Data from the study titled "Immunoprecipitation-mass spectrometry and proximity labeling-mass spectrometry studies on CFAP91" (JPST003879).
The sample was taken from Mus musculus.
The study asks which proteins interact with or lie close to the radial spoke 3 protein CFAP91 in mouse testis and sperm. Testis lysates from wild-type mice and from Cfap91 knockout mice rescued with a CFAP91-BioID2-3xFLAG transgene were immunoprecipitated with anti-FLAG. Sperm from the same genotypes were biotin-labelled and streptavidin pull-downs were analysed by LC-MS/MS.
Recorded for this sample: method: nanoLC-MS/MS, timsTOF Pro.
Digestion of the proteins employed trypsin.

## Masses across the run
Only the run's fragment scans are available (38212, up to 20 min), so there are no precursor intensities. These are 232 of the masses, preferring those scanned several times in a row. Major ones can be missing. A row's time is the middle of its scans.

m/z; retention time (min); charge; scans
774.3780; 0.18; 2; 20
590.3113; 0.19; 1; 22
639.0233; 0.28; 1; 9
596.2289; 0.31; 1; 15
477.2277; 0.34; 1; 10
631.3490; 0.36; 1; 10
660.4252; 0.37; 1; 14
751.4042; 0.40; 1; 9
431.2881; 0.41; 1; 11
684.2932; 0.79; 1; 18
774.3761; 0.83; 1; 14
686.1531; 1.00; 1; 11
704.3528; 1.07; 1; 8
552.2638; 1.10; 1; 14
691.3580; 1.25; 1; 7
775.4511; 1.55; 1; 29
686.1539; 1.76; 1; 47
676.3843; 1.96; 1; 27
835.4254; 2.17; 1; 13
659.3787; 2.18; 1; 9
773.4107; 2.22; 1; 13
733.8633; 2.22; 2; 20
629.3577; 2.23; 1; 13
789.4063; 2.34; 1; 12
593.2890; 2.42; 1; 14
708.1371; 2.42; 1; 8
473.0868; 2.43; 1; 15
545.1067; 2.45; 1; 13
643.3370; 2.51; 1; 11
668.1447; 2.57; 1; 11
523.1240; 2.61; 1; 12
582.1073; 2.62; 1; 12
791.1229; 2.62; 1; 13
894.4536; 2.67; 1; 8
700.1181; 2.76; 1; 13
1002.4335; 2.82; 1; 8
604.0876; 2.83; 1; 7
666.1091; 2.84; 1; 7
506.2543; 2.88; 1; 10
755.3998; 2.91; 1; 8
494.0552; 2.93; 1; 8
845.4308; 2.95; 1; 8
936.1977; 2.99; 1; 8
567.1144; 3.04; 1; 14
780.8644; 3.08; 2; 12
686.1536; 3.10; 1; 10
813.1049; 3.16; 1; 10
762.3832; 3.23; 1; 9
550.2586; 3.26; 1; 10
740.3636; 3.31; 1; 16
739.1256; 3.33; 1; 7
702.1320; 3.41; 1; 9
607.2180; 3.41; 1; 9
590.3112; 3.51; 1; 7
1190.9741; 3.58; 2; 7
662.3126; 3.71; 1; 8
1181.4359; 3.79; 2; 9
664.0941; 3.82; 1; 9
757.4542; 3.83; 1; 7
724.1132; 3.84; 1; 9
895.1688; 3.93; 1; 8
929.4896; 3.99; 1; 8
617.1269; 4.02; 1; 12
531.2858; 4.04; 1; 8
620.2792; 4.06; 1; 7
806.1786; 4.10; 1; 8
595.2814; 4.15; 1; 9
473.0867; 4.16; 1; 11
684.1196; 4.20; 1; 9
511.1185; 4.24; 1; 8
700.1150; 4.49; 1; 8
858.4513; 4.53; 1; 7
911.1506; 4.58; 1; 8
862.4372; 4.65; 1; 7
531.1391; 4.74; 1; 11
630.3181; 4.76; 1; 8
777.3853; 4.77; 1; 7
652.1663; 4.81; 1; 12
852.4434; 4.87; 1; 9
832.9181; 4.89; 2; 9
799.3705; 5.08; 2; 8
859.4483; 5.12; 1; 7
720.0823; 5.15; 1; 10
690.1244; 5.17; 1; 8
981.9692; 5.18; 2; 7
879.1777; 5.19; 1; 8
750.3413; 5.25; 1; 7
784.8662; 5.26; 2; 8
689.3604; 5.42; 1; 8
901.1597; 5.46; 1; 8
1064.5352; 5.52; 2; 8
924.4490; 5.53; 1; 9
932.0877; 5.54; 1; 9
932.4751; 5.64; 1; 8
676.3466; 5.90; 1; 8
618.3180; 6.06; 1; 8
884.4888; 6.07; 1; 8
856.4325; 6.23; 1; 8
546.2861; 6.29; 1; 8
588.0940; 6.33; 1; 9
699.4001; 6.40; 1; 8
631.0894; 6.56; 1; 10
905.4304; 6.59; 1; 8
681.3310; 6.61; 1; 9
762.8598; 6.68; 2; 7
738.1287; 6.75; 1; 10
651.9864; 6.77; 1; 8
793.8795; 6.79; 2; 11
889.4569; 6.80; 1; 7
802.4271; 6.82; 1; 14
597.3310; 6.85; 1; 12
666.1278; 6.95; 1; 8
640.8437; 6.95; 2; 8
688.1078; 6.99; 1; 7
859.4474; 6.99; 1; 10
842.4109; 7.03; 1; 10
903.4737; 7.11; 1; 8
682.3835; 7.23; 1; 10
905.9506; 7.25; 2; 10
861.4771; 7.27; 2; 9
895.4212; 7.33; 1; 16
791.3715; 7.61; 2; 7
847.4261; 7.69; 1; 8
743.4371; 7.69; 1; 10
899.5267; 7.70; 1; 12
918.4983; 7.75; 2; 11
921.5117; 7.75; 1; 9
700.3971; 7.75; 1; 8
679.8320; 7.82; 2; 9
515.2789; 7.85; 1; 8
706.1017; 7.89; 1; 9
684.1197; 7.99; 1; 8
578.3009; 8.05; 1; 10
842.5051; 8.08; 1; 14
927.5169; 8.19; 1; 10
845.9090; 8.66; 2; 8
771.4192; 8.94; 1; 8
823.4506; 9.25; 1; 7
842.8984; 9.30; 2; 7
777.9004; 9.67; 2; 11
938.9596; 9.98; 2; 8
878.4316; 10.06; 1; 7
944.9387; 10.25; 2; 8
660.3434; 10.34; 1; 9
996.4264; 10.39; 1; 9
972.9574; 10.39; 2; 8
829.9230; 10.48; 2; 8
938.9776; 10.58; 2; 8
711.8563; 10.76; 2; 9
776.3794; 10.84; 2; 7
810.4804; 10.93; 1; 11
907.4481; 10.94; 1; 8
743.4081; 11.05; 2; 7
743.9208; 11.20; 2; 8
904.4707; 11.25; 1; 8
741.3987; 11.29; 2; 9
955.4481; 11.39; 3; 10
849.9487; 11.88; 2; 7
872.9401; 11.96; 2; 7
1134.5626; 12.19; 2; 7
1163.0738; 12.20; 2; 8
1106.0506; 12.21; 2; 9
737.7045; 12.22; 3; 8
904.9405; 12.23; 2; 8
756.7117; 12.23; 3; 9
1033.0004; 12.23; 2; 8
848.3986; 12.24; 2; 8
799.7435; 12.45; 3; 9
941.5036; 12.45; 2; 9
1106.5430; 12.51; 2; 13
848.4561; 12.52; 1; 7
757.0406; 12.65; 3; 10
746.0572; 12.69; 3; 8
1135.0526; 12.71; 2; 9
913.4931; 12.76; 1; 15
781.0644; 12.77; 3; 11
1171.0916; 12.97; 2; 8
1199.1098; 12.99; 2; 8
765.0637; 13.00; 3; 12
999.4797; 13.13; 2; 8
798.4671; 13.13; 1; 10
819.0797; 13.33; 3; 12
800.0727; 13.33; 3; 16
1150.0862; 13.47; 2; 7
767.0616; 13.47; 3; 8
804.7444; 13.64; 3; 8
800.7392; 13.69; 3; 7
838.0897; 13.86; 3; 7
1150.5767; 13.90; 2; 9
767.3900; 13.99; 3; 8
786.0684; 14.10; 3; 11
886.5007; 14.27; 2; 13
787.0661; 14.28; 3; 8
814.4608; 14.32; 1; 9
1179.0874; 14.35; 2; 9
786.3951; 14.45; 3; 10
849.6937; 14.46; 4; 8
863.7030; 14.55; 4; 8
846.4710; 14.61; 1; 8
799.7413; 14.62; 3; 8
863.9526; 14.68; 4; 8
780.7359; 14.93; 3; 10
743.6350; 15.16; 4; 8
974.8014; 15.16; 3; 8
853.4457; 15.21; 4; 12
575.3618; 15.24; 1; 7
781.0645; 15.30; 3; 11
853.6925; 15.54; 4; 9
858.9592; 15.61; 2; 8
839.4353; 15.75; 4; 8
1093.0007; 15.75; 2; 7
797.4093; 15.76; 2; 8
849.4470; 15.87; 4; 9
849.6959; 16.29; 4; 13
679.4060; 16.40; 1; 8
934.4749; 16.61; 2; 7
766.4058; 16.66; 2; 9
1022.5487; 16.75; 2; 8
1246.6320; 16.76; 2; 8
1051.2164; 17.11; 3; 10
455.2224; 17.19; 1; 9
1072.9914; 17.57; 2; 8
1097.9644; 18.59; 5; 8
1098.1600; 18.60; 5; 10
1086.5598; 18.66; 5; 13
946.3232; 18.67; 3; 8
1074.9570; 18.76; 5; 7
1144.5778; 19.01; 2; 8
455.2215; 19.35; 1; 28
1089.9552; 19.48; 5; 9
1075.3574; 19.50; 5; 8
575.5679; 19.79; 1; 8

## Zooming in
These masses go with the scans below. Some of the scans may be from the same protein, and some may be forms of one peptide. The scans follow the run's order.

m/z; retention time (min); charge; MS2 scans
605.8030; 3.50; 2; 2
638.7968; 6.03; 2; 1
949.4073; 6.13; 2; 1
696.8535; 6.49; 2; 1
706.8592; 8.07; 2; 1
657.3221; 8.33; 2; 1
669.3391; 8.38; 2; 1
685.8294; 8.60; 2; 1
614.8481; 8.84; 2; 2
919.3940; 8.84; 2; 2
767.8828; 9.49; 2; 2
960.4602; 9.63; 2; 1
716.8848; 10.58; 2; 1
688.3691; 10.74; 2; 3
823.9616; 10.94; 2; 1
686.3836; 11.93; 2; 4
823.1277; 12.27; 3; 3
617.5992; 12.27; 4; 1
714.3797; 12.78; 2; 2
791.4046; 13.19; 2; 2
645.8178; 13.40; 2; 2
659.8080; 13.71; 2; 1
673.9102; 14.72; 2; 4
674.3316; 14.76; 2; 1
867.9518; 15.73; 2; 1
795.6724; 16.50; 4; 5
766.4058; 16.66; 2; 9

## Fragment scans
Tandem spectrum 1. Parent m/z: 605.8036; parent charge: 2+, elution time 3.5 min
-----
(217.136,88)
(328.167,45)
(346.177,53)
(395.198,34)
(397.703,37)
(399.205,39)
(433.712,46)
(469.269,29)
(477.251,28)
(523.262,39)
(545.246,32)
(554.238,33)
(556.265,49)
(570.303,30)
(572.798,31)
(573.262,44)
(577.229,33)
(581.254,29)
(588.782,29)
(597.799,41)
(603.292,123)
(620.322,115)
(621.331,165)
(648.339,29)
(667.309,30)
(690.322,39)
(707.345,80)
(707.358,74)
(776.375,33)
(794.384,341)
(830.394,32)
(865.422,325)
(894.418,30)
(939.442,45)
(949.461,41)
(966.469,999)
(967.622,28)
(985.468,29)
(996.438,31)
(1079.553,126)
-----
Best hit: MITASSPHNPR
Match confidence: 99%
Close rivals: -
From: Renalase (Rnls, A7RDN6)
Matched peaks:
  966.469 y9
  794.384 y7
  865.422 y8
  1079.553 y10
  603.292 y5-NH3
  620.322 y5
  217.136 a2
  707.358 y6
  346.177 b3
  328.167 b3-H2O
  573.262 b6-H2O
  690.322 y6-NH3
  399.205 b4-H2O
  776.375 y7-H2O

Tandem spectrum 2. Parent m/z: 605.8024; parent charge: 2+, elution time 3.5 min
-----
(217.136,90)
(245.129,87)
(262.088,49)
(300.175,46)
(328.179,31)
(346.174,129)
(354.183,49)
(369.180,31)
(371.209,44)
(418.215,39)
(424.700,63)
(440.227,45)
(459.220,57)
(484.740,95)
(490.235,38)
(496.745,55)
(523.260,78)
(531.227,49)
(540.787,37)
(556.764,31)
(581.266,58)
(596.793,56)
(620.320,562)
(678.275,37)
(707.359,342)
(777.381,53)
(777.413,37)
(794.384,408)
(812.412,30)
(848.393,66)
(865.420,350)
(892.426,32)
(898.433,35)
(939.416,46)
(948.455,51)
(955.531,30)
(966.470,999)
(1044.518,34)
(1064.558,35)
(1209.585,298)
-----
Same precursor as scan 1 and at about the same time. The peaks in common include that scan's b3, y5, y6, y7, y8 and y9.
Best hit: MITASSPHNPR
Match confidence: 99%
Close rivals: -
From: Renalase (Rnls, A7RDN6)
Matched peaks:
  966.470 y9
  620.320 y5
  794.384 y7
  865.420 y8
  707.359 y6
  346.174 b3
  217.136 a2
  245.129 b2
  523.260 y4
  848.393 y8-NH3
  424.700 y8-NH3²⁺
  596.793 parent-H2O²⁺
  948.455 y9-H2O
  354.183 y6²⁺
  939.416 b9
  369.180 y3-NH3

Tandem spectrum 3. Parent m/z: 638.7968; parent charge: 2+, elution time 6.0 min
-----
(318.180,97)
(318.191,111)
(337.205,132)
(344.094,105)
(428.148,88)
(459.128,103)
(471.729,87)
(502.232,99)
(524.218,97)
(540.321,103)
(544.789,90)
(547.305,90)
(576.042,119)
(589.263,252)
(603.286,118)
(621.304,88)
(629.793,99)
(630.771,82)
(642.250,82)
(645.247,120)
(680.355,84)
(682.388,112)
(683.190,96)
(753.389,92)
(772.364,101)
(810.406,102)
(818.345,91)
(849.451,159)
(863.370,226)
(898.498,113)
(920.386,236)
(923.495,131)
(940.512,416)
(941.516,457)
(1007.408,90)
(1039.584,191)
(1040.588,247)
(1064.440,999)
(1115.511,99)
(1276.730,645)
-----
Best hit: unassigned

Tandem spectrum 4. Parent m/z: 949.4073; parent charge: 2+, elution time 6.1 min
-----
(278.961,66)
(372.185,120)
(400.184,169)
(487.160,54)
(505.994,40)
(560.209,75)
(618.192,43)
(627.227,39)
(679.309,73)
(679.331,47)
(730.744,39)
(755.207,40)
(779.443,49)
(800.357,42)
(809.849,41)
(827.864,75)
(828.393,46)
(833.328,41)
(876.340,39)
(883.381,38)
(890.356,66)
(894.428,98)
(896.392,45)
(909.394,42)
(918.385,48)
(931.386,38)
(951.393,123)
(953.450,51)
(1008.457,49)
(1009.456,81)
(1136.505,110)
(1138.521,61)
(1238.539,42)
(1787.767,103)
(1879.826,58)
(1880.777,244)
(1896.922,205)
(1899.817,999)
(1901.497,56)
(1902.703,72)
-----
Best hit: [+57.0215]-GEGVC[+57.0215]TTQNSQQC[+57.0215]MLK
Match confidence: 40%
Close rivals: -
From: Acrosomal protein SP-10 (Acrv1, P50289), if the peptide is right
Matched peaks:
  400.184 b4
  372.185 a4
  1136.505 y9
  894.428 y7
  560.209 b5
  827.864 y14²⁺
  890.356 b8
  1008.457 y8
  679.331 y5
  883.381 y15-H2O²⁺

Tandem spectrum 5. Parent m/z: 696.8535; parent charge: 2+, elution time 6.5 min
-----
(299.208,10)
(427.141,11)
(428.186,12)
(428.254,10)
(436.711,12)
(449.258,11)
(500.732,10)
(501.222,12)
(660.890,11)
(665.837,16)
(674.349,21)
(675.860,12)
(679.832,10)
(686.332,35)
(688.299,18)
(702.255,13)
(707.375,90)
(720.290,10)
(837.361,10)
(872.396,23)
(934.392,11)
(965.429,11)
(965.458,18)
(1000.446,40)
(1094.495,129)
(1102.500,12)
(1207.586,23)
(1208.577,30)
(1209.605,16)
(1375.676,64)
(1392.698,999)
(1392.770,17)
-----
Best hit: [+57.0215]-KLEEEGEQFVK
Match confidence: 65%
Close rivals: K[+57.0215]LEEEGEQFVK, 25%
From: Sterol carrier protein 2 (Scp2, P32020)
Matched peaks for the leading candidate:
  1392.698 parent
  1094.495 y9
  707.375 y6
  1000.446 b8
  686.332 b5
  1207.586 y10
  872.396 b7
  965.458 y8
  501.222 int. LEEE
  436.711 b7²⁺
  428.186 b7-NH3²⁺
  299.208 b2
  428.254 b3
  500.732 b8²⁺

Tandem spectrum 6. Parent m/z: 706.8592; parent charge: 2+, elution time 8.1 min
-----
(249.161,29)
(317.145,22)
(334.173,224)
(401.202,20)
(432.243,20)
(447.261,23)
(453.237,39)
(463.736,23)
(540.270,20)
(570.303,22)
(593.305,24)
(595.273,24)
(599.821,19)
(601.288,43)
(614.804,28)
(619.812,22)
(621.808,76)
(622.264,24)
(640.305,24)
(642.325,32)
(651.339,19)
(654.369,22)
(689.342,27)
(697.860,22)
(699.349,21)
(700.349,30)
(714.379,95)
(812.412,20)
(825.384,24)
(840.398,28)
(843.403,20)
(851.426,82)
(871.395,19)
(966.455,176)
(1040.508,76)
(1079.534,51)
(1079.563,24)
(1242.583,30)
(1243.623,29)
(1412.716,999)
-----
Best hit: [+57.0215]-IYLDHLNNPEK
Match confidence: 85%
Close rivals: -
From: WD repeat-containing protein 19 (Wdr19, Q3UGF1)
Matched peaks:
  334.173 b2
  966.455 y8
  714.379 y6
  851.426 y7
  621.808 y10²⁺
  1040.508 b8
  1079.534 y9
  601.288 y5
  1242.583 y10
  447.261 b3
  463.736 b7²⁺
  697.860 parent-H2O²⁺
  699.349 b5
  812.412 b6
  540.270 y9²⁺

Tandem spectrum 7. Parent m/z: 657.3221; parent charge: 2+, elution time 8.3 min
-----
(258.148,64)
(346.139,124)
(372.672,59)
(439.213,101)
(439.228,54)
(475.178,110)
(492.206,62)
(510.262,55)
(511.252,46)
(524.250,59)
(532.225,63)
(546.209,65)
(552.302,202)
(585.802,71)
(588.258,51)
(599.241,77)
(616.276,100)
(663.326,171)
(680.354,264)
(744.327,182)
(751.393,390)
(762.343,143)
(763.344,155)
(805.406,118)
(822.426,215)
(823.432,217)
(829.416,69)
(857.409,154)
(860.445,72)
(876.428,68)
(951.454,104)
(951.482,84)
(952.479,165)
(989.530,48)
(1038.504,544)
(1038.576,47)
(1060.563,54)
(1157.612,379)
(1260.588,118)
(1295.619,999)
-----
Best hit: QFSEAAQLYEK
Match confidence: 99%
Close rivals: -
From: WD repeat-containing protein 19 (Wdr19, Q3UGF1)
Matched peaks:
  1038.504 b9
  751.393 y6
  680.354 y5
  823.432 y7 13C
  822.426 y7
  552.302 y4
  744.327 b7-H2O
  663.326 y5-NH3
  857.409 b8-H2O
  762.343 b7
  346.139 b3-NH3
  805.406 y7-NH3
  475.178 b4-NH3
  439.213 y3
  616.276 b6-H2O
  951.482 y8
  546.209 b5-NH3
  258.148 y2-H2O
  492.206 b4
  511.252 y9-NH3²⁺

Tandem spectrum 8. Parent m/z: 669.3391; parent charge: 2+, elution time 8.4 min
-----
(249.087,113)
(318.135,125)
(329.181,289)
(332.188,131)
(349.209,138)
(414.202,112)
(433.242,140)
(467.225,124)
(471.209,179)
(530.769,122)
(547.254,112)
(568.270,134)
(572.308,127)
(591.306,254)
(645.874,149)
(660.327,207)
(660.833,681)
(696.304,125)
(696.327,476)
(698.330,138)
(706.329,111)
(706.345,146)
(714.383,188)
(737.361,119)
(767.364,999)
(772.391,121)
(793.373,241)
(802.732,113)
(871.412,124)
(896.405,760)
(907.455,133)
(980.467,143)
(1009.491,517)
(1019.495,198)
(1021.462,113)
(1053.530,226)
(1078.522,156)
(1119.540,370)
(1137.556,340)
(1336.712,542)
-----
Best hit: SLQLEAQTYER
Match confidence: 99%
Close rivals: -
From: E3 ubiquitin-protein ligase ARIH2 (Arih2, Q9Z1K6)
Matched peaks:
  767.364 y6
  896.405 y7
  1009.491 y8
  696.327 y5
  1119.540 y9-H2O
  1137.556 y9
  329.181 b3
  660.327 parent-H2O²⁺
  568.270 y4
  467.225 y3

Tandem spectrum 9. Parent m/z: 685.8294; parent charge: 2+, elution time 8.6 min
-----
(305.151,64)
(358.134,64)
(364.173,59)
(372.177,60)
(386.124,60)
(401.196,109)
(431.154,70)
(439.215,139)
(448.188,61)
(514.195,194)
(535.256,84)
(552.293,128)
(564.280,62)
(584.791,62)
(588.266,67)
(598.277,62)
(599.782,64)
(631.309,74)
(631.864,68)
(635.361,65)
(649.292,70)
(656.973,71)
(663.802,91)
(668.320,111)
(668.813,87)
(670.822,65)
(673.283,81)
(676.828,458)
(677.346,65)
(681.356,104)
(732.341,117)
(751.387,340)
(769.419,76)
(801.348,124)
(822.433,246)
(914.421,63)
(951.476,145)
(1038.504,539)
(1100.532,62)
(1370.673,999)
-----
Relative to scan 7, the neutral mass is about 57.01 Da heavier. Recurring here: scan 7's y3, y4, y6, y7 and y8.
Best hit: [+57.0215]-QFSEAAQLYEK
Match confidence: 70%
Close rivals: -
From: WD repeat-containing protein 19 (Wdr19, Q3UGF1), if the peptide is right
Matched peaks:
  1038.504 y9
  676.828 parent-H2O²⁺
  751.387 y6
  822.433 y7
  951.476 y8
  439.215 y3
  552.293 y4
  801.348 b7-H2O
  673.283 b6-H2O
  914.421 b8-H2O
  584.791 y10-NH3²⁺

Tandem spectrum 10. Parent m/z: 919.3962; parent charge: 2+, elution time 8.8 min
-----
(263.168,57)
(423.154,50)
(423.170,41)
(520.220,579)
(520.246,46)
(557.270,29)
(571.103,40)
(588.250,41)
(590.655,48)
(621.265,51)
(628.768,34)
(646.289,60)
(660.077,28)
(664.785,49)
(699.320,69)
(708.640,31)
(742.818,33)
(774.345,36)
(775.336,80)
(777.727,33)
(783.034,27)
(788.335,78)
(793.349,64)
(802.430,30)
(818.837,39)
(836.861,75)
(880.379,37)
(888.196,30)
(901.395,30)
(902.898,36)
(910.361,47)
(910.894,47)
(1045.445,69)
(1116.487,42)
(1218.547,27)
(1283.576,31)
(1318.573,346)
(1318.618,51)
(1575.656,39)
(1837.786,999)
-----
Best hit: RPDTSETEEATTPC[+57.0215]PF
Match confidence: 99%
Close rivals: -
From: WD repeat-containing protein 19 (Wdr19, Q3UGF1)
Matched peaks:
  1837.786 parent
  520.220 y4
  1318.573 b12
  775.336 y7-H2O
  788.335 b14²⁺
  836.861 b15²⁺
  1045.445 b9
  699.320 b13-H2O²⁺
  793.349 y7
  621.265 y5
  910.894 parent-NH3²⁺
  1116.487 b10
  423.170 y3
  1575.656 b14
  557.270 b5

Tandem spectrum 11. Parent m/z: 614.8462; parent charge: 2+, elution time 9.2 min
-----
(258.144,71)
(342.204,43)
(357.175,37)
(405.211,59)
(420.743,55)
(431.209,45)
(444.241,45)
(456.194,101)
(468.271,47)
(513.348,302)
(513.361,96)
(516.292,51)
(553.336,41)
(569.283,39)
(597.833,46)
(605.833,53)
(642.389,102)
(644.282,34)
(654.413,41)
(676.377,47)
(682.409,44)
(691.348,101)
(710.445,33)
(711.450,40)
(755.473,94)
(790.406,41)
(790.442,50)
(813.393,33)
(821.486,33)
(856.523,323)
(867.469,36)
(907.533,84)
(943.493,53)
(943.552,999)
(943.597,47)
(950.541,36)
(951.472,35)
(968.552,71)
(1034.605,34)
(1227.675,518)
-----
Best hit: [+57.0215]-DISTLEPLKR
Match confidence: 50%
Close rivals: D[+57.0215]ISTLEPLKR, 15%
From: Acidic leucine-rich nuclear phosphoprotein 32 family member B (Anp32b, Q9EST5), if the peptide is right
Matched peaks for the leading candidate:
  943.552 y8
  856.523 y7
  513.348 y4
  642.389 y5
  755.473 y6
  258.144 a2
  431.209 int. STLE
  813.393 b7

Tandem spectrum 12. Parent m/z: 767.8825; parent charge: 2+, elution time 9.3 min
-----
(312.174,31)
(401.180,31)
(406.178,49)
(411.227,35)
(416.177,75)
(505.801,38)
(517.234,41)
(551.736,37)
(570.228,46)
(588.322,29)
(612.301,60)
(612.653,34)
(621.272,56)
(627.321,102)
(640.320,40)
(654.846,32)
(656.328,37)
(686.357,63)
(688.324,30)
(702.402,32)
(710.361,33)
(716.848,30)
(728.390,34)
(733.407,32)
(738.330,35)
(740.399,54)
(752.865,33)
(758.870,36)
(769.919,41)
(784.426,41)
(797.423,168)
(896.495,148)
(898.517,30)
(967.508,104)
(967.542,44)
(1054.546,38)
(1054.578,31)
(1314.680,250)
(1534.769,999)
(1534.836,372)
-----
Best hit: YGPYSAVGLSVEHR
Match confidence: 99%
Close rivals: -
From: UPF0728 protein C10orf53 homolog (Q3KNL4)
Matched peaks:
  1534.769 parent
  1314.680 y12
  797.423 y7
  896.495 y8
  627.321 y5
  686.357 y13²⁺
  621.272 b6-H2O
  740.399 y6
  967.542 y9
  758.870 parent-H2O²⁺
  1054.578 y10
  312.174 y2

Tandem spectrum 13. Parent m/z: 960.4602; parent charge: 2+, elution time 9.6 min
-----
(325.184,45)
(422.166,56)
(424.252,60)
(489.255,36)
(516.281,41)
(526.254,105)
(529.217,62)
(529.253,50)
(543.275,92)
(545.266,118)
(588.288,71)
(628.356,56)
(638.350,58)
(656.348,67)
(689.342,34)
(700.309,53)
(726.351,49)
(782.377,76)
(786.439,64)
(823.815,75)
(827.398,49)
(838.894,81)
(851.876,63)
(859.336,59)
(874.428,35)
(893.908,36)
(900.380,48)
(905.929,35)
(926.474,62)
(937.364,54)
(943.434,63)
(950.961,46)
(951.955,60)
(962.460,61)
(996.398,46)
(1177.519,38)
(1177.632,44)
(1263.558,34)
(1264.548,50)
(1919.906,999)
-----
Best hit: LENVSLSSESESIGPESR
Match confidence: 90%
Close rivals: -
From: Regulator of G-protein signaling 22 (Rgs22, G3UYX5)
Matched peaks:
  1919.906 parent
  545.266 y5
  526.254 b5-NH3
  543.275 b5
  782.377 y15²⁺
  943.434 y9-H2O
  951.955 parent-NH3²⁺
  638.350 b6-H2O
  1264.548 y12
  1177.519 y11
  874.428 y8

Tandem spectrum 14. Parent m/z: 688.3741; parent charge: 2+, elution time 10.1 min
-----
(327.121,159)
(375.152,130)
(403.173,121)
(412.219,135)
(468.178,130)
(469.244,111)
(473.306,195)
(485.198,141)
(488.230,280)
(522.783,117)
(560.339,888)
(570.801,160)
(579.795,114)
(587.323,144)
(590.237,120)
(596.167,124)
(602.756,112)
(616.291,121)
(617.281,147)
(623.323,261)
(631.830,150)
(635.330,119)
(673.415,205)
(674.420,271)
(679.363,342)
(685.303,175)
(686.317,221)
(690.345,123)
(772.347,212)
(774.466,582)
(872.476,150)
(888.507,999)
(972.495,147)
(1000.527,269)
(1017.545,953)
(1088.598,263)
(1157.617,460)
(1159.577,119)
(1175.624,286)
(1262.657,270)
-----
Best hit: ISSAENTISAVVGK
Match confidence: 99%
Close rivals: -
From: WD repeat-containing protein 19 (Wdr19, Q3UGF1)
Matched peaks:
  888.507 y9
  1017.545 y10
  560.339 y6
  774.466 y8
  1157.617 y12-H2O
  679.363 parent-H2O²⁺
  1175.624 y12
  488.230 b5
  1262.657 y13
  1000.527 y10-NH3
  1088.598 y11
  623.323 y13-NH3²⁺
  673.415 y7
  473.306 y5
  685.303 b7-H2O
  631.830 y13²⁺
  375.152 int. SSAE
  579.795 y12-NH3²⁺

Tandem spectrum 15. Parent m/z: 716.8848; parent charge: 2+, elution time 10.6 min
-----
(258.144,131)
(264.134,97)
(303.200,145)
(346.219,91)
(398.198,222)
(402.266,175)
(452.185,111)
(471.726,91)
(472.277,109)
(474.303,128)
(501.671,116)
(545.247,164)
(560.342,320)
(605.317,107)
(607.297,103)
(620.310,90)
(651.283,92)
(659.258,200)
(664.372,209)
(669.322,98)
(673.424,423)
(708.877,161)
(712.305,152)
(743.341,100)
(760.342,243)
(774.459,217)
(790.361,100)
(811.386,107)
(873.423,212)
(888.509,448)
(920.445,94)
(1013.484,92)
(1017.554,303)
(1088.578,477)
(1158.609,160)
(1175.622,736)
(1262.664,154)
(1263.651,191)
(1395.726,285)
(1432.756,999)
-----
Against scan 14, the neutral mass is about 57.02 Da heavier. Recurring here: scan 14's y6, y7, y8, y9, y10, y11, y12 and y13. Shifted by that mass: that scan's b5 to 545.247.
Best hit: [+57.0215]-ISSAENTISAVVGK
Match confidence: 85%
Close rivals: -
From: WD repeat-containing protein 19 (Wdr19, Q3UGF1)
Matched peaks:
  1432.756 parent
  1175.622 y12
  1088.578 y11
  888.509 y9
  673.424 y7
  560.342 y6
  1017.554 y10
  760.342 b7
  398.198 b4-H2O
  774.459 y8
  873.423 b8
  402.266 y4
  545.247 b5
  1158.609 y12-NH3
  1262.664 y13
  303.200 y3
  258.144 b2
  1013.484 b10-H2O

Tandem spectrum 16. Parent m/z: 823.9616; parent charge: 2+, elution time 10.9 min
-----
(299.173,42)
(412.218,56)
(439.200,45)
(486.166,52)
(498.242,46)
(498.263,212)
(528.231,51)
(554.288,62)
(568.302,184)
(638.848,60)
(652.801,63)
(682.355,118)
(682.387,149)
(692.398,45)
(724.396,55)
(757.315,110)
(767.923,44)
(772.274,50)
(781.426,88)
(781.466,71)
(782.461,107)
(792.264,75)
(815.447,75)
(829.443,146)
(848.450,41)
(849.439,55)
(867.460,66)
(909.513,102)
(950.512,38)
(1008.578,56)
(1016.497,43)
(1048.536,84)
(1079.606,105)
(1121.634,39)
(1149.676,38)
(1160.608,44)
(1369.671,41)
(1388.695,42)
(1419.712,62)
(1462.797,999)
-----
Best hit: LAPANTAVQVIAPPER
Match confidence: 90%
Close rivals: -
From: Actin-related protein T3 (Actrt3, Q8BXF8)
Matched peaks:
  1462.797 y14
  498.263 y4
  568.302 b6
  682.387 y6
  1079.606 y10
  909.513 y8
  815.447 parent-NH3²⁺
  781.466 y7
  554.288 int. PANTAV
  638.848 y12-H2O²⁺
  1008.578 y9
  849.439 b9-NH3
  299.173 int. AVQ
  848.450 b9-H2O
  1149.676 b12

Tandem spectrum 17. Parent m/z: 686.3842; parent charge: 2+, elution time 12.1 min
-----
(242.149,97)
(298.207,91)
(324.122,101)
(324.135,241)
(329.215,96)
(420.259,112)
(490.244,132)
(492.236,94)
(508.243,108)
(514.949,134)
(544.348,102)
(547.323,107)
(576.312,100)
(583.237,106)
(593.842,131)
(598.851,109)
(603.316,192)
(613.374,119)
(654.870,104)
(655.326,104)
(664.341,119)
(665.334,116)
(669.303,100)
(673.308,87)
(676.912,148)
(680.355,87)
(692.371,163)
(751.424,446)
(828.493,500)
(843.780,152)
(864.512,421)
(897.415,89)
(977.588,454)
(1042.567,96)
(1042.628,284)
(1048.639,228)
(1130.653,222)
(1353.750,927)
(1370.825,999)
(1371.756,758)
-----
Best hit: EH[+57.0215]ALLAYTLGVK
Match confidence: 20%
Close rivals: [+57.0215]-EHALLAYTLGVK, 15%; E[+57.0215]HALLAYTLGVK, 5%
From: Elongation factor 1-alpha 1 (Eef1a1, P10126) (or a close relative), if the peptide is right
Matched peaks for the leading candidate:
  1371.756 parent
  977.588 y9
  751.424 y7
  864.512 y8
  324.135 b2
  1048.639 y10
  603.316 b5-H2O
  692.371 b6
  490.244 b4-H2O
  508.243 b4
  298.207 int. ALL

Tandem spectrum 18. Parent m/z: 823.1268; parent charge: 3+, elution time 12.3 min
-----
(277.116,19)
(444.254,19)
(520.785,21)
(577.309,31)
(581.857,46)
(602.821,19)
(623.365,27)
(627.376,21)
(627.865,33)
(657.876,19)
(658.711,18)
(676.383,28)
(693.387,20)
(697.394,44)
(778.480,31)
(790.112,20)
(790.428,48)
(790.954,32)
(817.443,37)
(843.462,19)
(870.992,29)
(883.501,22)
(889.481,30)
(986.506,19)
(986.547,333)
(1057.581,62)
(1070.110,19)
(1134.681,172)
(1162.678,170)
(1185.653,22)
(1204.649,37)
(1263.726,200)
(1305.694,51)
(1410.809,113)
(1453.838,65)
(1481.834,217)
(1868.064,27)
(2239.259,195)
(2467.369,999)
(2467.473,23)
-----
Best hit: VETGVLKPGMVVTVAPVNVTTEVK
Match confidence: 90%
Close rivals: -
From: a variant or close relative of Elongation factor 1-alpha 1 (Eef1a1, P10126)
Matched peaks:
  2467.369 parent
  986.547 y9
  1481.834 b15
  2239.259 y22
  1410.809 b14
  1453.838 a15
  1057.581 y10
  790.428 y7
  697.394 b14-NH3²⁺
  817.443 parent-NH3³⁺
  577.309 y5
  676.383 y6
  520.785 y10-NH3²⁺
  790.112 y23³⁺

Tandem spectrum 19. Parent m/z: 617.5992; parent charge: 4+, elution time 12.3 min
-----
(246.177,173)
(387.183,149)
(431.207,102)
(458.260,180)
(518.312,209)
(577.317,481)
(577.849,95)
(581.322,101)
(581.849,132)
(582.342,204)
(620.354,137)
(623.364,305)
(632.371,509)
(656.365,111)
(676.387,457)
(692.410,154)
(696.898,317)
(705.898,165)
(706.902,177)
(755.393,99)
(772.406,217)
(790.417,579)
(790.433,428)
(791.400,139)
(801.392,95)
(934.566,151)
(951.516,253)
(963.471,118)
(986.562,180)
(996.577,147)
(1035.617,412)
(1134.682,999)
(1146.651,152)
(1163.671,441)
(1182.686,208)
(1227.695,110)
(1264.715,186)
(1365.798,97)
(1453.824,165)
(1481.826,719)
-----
Same neutral mass as scan 18, in a different charge state and at about the same time. The peaks in common include that scan's b15, y5, y6, y7 and y9.
Best hit: VETGVLKPGMVVTVAPVNVTTEVK
Match confidence: 90%
Close rivals: -
From: a variant or close relative of Elongation factor 1-alpha 1 (Eef1a1, P10126)
Matched peaks:
  1481.826 b15
  577.317 y5
  676.387 y6
  790.433 y7
  696.898 b14-H2O²⁺
  772.406 y7-H2O
  986.562 y9
  458.260 y4-H2O
  246.177 y2
  705.898 b14²⁺
  387.183 b4
  996.577 b20²⁺
  620.354 y12-H2O²⁺
  656.365 b13²⁺
  581.322 b6-H2O

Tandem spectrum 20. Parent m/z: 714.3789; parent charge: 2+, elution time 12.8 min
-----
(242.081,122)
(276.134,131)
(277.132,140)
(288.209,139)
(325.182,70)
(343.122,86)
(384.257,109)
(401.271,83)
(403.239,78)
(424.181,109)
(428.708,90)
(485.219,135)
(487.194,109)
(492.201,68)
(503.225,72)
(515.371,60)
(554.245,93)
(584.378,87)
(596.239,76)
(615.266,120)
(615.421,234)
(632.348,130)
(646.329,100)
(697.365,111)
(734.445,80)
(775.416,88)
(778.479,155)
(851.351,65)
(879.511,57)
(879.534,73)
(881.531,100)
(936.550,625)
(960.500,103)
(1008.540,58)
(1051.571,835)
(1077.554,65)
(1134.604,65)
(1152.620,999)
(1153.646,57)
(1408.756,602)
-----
Best hit: FQTDGTYTLIIR
Match confidence: 99%
Close rivals: -
From: 26S proteasome non-ATPase regulatory subunit 3 (Psmd3, P14685)
Matched peaks:
  1152.620 y10
  1051.571 y9
  936.550 y8
  615.421 y5
  778.479 y6
  276.134 b2
  384.257 y3-NH3
  879.534 y7
  492.201 b4
  1134.604 y10-H2O

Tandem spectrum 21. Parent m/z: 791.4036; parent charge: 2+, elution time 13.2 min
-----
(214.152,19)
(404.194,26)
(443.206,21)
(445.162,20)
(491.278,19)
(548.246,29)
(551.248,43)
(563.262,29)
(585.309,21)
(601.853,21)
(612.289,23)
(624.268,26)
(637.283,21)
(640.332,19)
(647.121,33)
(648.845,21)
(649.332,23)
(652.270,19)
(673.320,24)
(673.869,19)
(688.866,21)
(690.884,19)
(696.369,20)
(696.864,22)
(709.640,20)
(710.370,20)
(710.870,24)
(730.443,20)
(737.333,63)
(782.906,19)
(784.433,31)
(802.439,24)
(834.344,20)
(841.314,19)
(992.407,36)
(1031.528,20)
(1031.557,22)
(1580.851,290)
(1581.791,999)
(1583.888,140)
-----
Best hit: [+57.0215]-DLQHWDSALQLAK
Match confidence: 30%
Close rivals: -
From: WD repeat-containing protein 19 (Wdr19, Q3UGF1), if the peptide is right
Matched peaks:
  1581.791 parent
  737.333 b5
  551.248 b4
  992.407 b8-H2O
  696.864 y12-NH3²⁺
  1031.557 y9
  648.845 y11²⁺
  696.369 y12-H2O²⁺
  730.443 y7
  834.344 b6-H2O
  782.906 parent-NH3²⁺
  640.332 y11-NH3²⁺

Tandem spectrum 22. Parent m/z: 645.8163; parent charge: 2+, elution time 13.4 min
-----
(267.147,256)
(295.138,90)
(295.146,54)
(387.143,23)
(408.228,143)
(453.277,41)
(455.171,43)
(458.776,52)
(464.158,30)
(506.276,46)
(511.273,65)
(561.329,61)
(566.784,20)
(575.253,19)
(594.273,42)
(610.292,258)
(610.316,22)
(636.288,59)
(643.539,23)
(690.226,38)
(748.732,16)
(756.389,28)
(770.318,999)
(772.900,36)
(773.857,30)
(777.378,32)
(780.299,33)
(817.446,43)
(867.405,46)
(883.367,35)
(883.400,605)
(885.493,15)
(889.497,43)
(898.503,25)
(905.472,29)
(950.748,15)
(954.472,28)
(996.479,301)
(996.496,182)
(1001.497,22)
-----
Best hit: FFLLC[+57.0215]GQYSR
Match confidence: 90%
Close rivals: -
From: WD repeat-containing protein 19 (Wdr19, Q3UGF1)
Matched peaks:
  770.318 y6
  883.400 y7
  610.292 y5
  267.147 a2
  996.496 y8
  408.228 b3
  295.146 b2

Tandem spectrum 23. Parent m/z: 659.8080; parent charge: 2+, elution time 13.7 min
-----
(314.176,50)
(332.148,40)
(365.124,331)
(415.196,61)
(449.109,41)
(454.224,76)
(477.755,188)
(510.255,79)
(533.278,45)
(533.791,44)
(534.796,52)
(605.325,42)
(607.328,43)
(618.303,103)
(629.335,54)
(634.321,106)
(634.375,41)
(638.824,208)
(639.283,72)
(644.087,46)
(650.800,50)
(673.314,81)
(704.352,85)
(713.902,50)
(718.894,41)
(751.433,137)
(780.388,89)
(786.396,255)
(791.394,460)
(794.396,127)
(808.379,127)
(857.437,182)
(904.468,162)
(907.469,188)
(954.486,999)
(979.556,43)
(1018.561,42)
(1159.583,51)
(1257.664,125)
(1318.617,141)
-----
Best hit: C[+57.0215]GFPALYSEFK
Match confidence: 99%
Close rivals: -
From: WD repeat-containing protein 19 (Wdr19, Q3UGF1)
Matched peaks:
  954.486 y8
  365.124 b3
  786.396 y6
  477.755 y8²⁺
  857.437 y7
  673.314 y5
  510.255 y4
  650.800 parent-H2O²⁺

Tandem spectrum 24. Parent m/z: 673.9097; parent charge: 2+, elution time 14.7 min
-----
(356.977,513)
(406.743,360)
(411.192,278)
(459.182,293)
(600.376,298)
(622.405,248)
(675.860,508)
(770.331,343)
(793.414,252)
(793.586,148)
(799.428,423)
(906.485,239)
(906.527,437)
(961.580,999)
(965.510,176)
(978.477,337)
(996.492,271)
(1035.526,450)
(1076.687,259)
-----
Best hit: LLPLYFPRSLK
Match confidence: 30%
Close rivals: -
From: Ganglioside-induced differentiation-associated protein 2 (Gdap2, Q9DBL2), if the peptide is right
Matched peaks:
  600.376 b5

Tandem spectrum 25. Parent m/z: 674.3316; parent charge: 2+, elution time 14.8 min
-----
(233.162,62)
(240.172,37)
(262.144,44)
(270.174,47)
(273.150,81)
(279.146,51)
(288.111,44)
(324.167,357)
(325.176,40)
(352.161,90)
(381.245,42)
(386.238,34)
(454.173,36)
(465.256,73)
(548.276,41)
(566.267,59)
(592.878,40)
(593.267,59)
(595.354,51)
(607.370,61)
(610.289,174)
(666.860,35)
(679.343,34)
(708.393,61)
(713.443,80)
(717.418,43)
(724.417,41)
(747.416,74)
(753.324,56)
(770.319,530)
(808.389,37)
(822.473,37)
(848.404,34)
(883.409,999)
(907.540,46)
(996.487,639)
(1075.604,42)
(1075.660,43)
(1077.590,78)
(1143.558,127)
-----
Against scan 22, this peptide measures about 57.03 Da heavier. The peaks in common include that scan's y5, y6, y7 and y8. Shifted by that mass: scan 22's b3 to 465.256.
Best hit: [+57.0215]-FFLLC[+57.0215]GQYSR
Match confidence: 85%
Close rivals: -
From: WD repeat-containing protein 19 (Wdr19, Q3UGF1)
Matched peaks:
  883.409 y7
  996.487 y8
  770.319 y6
  324.167 a2
  610.289 y5
  1143.558 y9
  352.161 b2
  465.256 b3
  593.267 y5-NH3

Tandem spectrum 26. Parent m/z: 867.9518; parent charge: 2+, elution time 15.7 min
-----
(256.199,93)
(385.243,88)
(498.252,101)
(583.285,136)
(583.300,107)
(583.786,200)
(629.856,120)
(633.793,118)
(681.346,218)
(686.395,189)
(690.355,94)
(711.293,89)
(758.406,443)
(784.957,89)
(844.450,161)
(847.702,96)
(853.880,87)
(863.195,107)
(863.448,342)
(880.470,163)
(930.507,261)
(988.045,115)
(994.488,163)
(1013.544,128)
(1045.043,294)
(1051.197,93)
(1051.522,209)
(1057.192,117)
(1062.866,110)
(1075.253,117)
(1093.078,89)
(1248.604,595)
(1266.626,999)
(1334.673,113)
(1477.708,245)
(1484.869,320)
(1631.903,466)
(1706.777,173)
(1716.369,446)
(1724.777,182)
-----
Best hit: no reliable match

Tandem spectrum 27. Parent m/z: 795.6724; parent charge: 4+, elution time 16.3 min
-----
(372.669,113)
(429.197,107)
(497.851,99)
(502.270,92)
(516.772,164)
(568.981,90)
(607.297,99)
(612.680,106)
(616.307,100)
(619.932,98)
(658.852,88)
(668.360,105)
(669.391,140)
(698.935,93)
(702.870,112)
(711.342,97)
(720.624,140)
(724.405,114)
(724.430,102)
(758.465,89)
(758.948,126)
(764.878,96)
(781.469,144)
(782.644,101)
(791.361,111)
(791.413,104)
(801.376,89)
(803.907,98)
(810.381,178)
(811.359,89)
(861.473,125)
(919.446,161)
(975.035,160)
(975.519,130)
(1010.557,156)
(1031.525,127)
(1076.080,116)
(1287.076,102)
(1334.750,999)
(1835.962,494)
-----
Best hit: KDGSASGTTLLEALDC[+57.0215]ILPPTRPTD[+57.0215]KPLR
Match confidence: 25%
Close rivals: KDGSASGTTLLEALDC[+57.0215]ILPPTRPTDK[+57.0215]PLR, 10%
From: Elongation factor 1-alpha 1 (Eef1a1, P10126), if the peptide is right
Matched peaks for the leading candidate:
  1334.750 y11
  1835.962 y15
  810.381 b16²⁺
  975.035 y16²⁺
  1010.557 y17²⁺
  1031.525 b11
  429.197 int. EALD
  668.360 y5-NH3
  791.413 parent-NH3⁴⁺
  724.430 y12²⁺
  616.307 b13²⁺
  607.297 b13-H2O²⁺
  801.376 b16-H2O²⁺

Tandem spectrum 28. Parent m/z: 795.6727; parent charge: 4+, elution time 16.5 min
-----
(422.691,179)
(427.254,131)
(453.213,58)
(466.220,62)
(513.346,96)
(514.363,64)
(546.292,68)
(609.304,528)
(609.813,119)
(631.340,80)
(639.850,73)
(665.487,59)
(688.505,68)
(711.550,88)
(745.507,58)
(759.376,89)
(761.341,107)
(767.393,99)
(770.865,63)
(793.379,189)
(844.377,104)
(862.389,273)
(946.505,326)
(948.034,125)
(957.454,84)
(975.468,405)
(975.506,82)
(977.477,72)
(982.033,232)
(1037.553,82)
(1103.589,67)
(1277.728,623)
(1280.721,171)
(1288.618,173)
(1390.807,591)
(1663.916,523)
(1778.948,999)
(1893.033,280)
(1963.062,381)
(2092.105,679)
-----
Best hit: [+57.0215]-KDGSASGTTLLEALDC[+57.0215]ILPPTRPTDKPLR
Match confidence: 35%
Close rivals: -
From: Elongation factor 1-alpha 1 (Eef1a1, P10126), if the peptide is right
Matched peaks:
  1778.948 y15
  2092.105 y18
  1277.728 y11
  1390.807 y12
  609.304 b12²⁺
  1663.916 y14
  975.468 b10
  1963.062 y17
  946.505 y16²⁺
  862.389 b9
  982.033 y17²⁺
  422.691 b9-H2O²⁺
  1288.618 b13
  427.254 int. LLEA
  761.341 b8
  844.377 b9-H2O
  513.346 y4
  957.454 b10-H2O
  1037.553 y18-H2O²⁺
  631.340 y16³⁺

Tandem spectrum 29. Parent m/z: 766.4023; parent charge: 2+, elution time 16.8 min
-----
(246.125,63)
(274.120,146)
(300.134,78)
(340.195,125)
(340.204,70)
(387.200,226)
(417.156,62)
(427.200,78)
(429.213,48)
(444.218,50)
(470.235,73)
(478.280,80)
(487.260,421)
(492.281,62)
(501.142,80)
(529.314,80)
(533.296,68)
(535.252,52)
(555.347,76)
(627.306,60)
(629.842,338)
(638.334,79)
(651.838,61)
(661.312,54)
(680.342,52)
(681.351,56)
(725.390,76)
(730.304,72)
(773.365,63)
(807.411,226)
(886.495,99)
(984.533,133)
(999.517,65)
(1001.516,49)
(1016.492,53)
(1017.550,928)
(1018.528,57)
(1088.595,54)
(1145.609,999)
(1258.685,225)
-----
Best hit: SWLGAPIQFAWQK
Match confidence: 90%
Close rivals: -
From: WD repeat-containing protein 19 (Wdr19, Q3UGF1)
Matched peaks:
  1145.609 y10
  1017.550 y8
  629.842 y11²⁺
  807.411 y6
  387.200 b3
  1258.685 y11
  274.120 b2
  725.390 b7
  246.125 a2
  1088.595 y9
  444.218 b4

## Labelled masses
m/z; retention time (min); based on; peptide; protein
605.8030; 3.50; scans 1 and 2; MITASSPHNPR; Rnls
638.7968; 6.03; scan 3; unknown; -
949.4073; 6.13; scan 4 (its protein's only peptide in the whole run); [+57.0215]-GEGVC[+57.0215]TTQNSQQC[+57.0215]MLK (only a guess); Acrv1, if the peptide is right (rests on one peptide)
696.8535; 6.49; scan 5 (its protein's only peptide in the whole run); [+57.0215]-KLEEEGEQFVK (site uncertain); Scp2 (rests on one peptide)
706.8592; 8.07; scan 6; [+57.0215]-IYLDHLNNPEK; Wdr19
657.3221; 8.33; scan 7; QFSEAAQLYEK; Wdr19
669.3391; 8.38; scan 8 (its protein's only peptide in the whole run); SLQLEAQTYER; Arih2 (rests on one peptide)
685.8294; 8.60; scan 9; [+57.0215]-QFSEAAQLYEK (uncertain); Wdr19, if the peptide is right
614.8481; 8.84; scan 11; [+57.0215]-DISTLEPLKR (uncertain); Anp32b, if the peptide is right
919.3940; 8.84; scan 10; RPDTSETEEATTPC[+57.0215]PF; Wdr19
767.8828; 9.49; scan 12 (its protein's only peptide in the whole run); YGPYSAVGLSVEHR; UPF0728 protein C10orf53 homolog (Q3KNL4) (rests on one peptide)
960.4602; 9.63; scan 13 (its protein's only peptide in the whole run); LENVSLSSESESIGPESR; Rgs22 (rests on one peptide)
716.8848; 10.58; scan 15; [+57.0215]-ISSAENTISAVVGK; Wdr19
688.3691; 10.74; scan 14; ISSAENTISAVVGK; Wdr19
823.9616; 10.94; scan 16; LAPANTAVQVIAPPER; Actrt3
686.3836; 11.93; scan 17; EH[+57.0215]ALLAYTLGVK (only a guess); Eef1a1 (or a close relative), if the peptide is right
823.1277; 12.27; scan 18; VETGVLKPGMVVTVAPVNVTTEVK; a variant or close relative of Eef1a1
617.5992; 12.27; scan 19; VETGVLKPGMVVTVAPVNVTTEVK; a variant or close relative of Eef1a1
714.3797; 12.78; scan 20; FQTDGTYTLIIR; Psmd3
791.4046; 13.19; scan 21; [+57.0215]-DLQHWDSALQLAK (only a guess); Wdr19, if the peptide is right
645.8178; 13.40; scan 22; FFLLC[+57.0215]GQYSR; Wdr19
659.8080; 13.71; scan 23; C[+57.0215]GFPALYSEFK; Wdr19
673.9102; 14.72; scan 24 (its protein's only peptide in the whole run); LLPLYFPRSLK (only a guess); Gdap2, if the peptide is right (rests on one peptide)
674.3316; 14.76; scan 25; [+57.0215]-FFLLC[+57.0215]GQYSR; Wdr19
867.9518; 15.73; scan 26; unknown; -
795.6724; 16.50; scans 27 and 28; [+57.0215]-KDGSASGTTLLEALDC[+57.0215]ILPPTRPTDKPLR (only a guess); Eef1a1, if the peptide is right
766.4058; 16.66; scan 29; SWLGAPIQFAWQK; Wdr19

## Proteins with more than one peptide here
- Scans 6, 7, 10, 14, 15, 22, 23, 25 and 29: 7 peptides of WD repeat-containing protein 19 (Wdr19, Q3UGF1). These scans cover residues 11-23, 195-208, 855-865, 930-940, 1029-1038, 1240-1255 and 1295-1305 of its 1341 residues. Scans 9 and 21 may belong here too.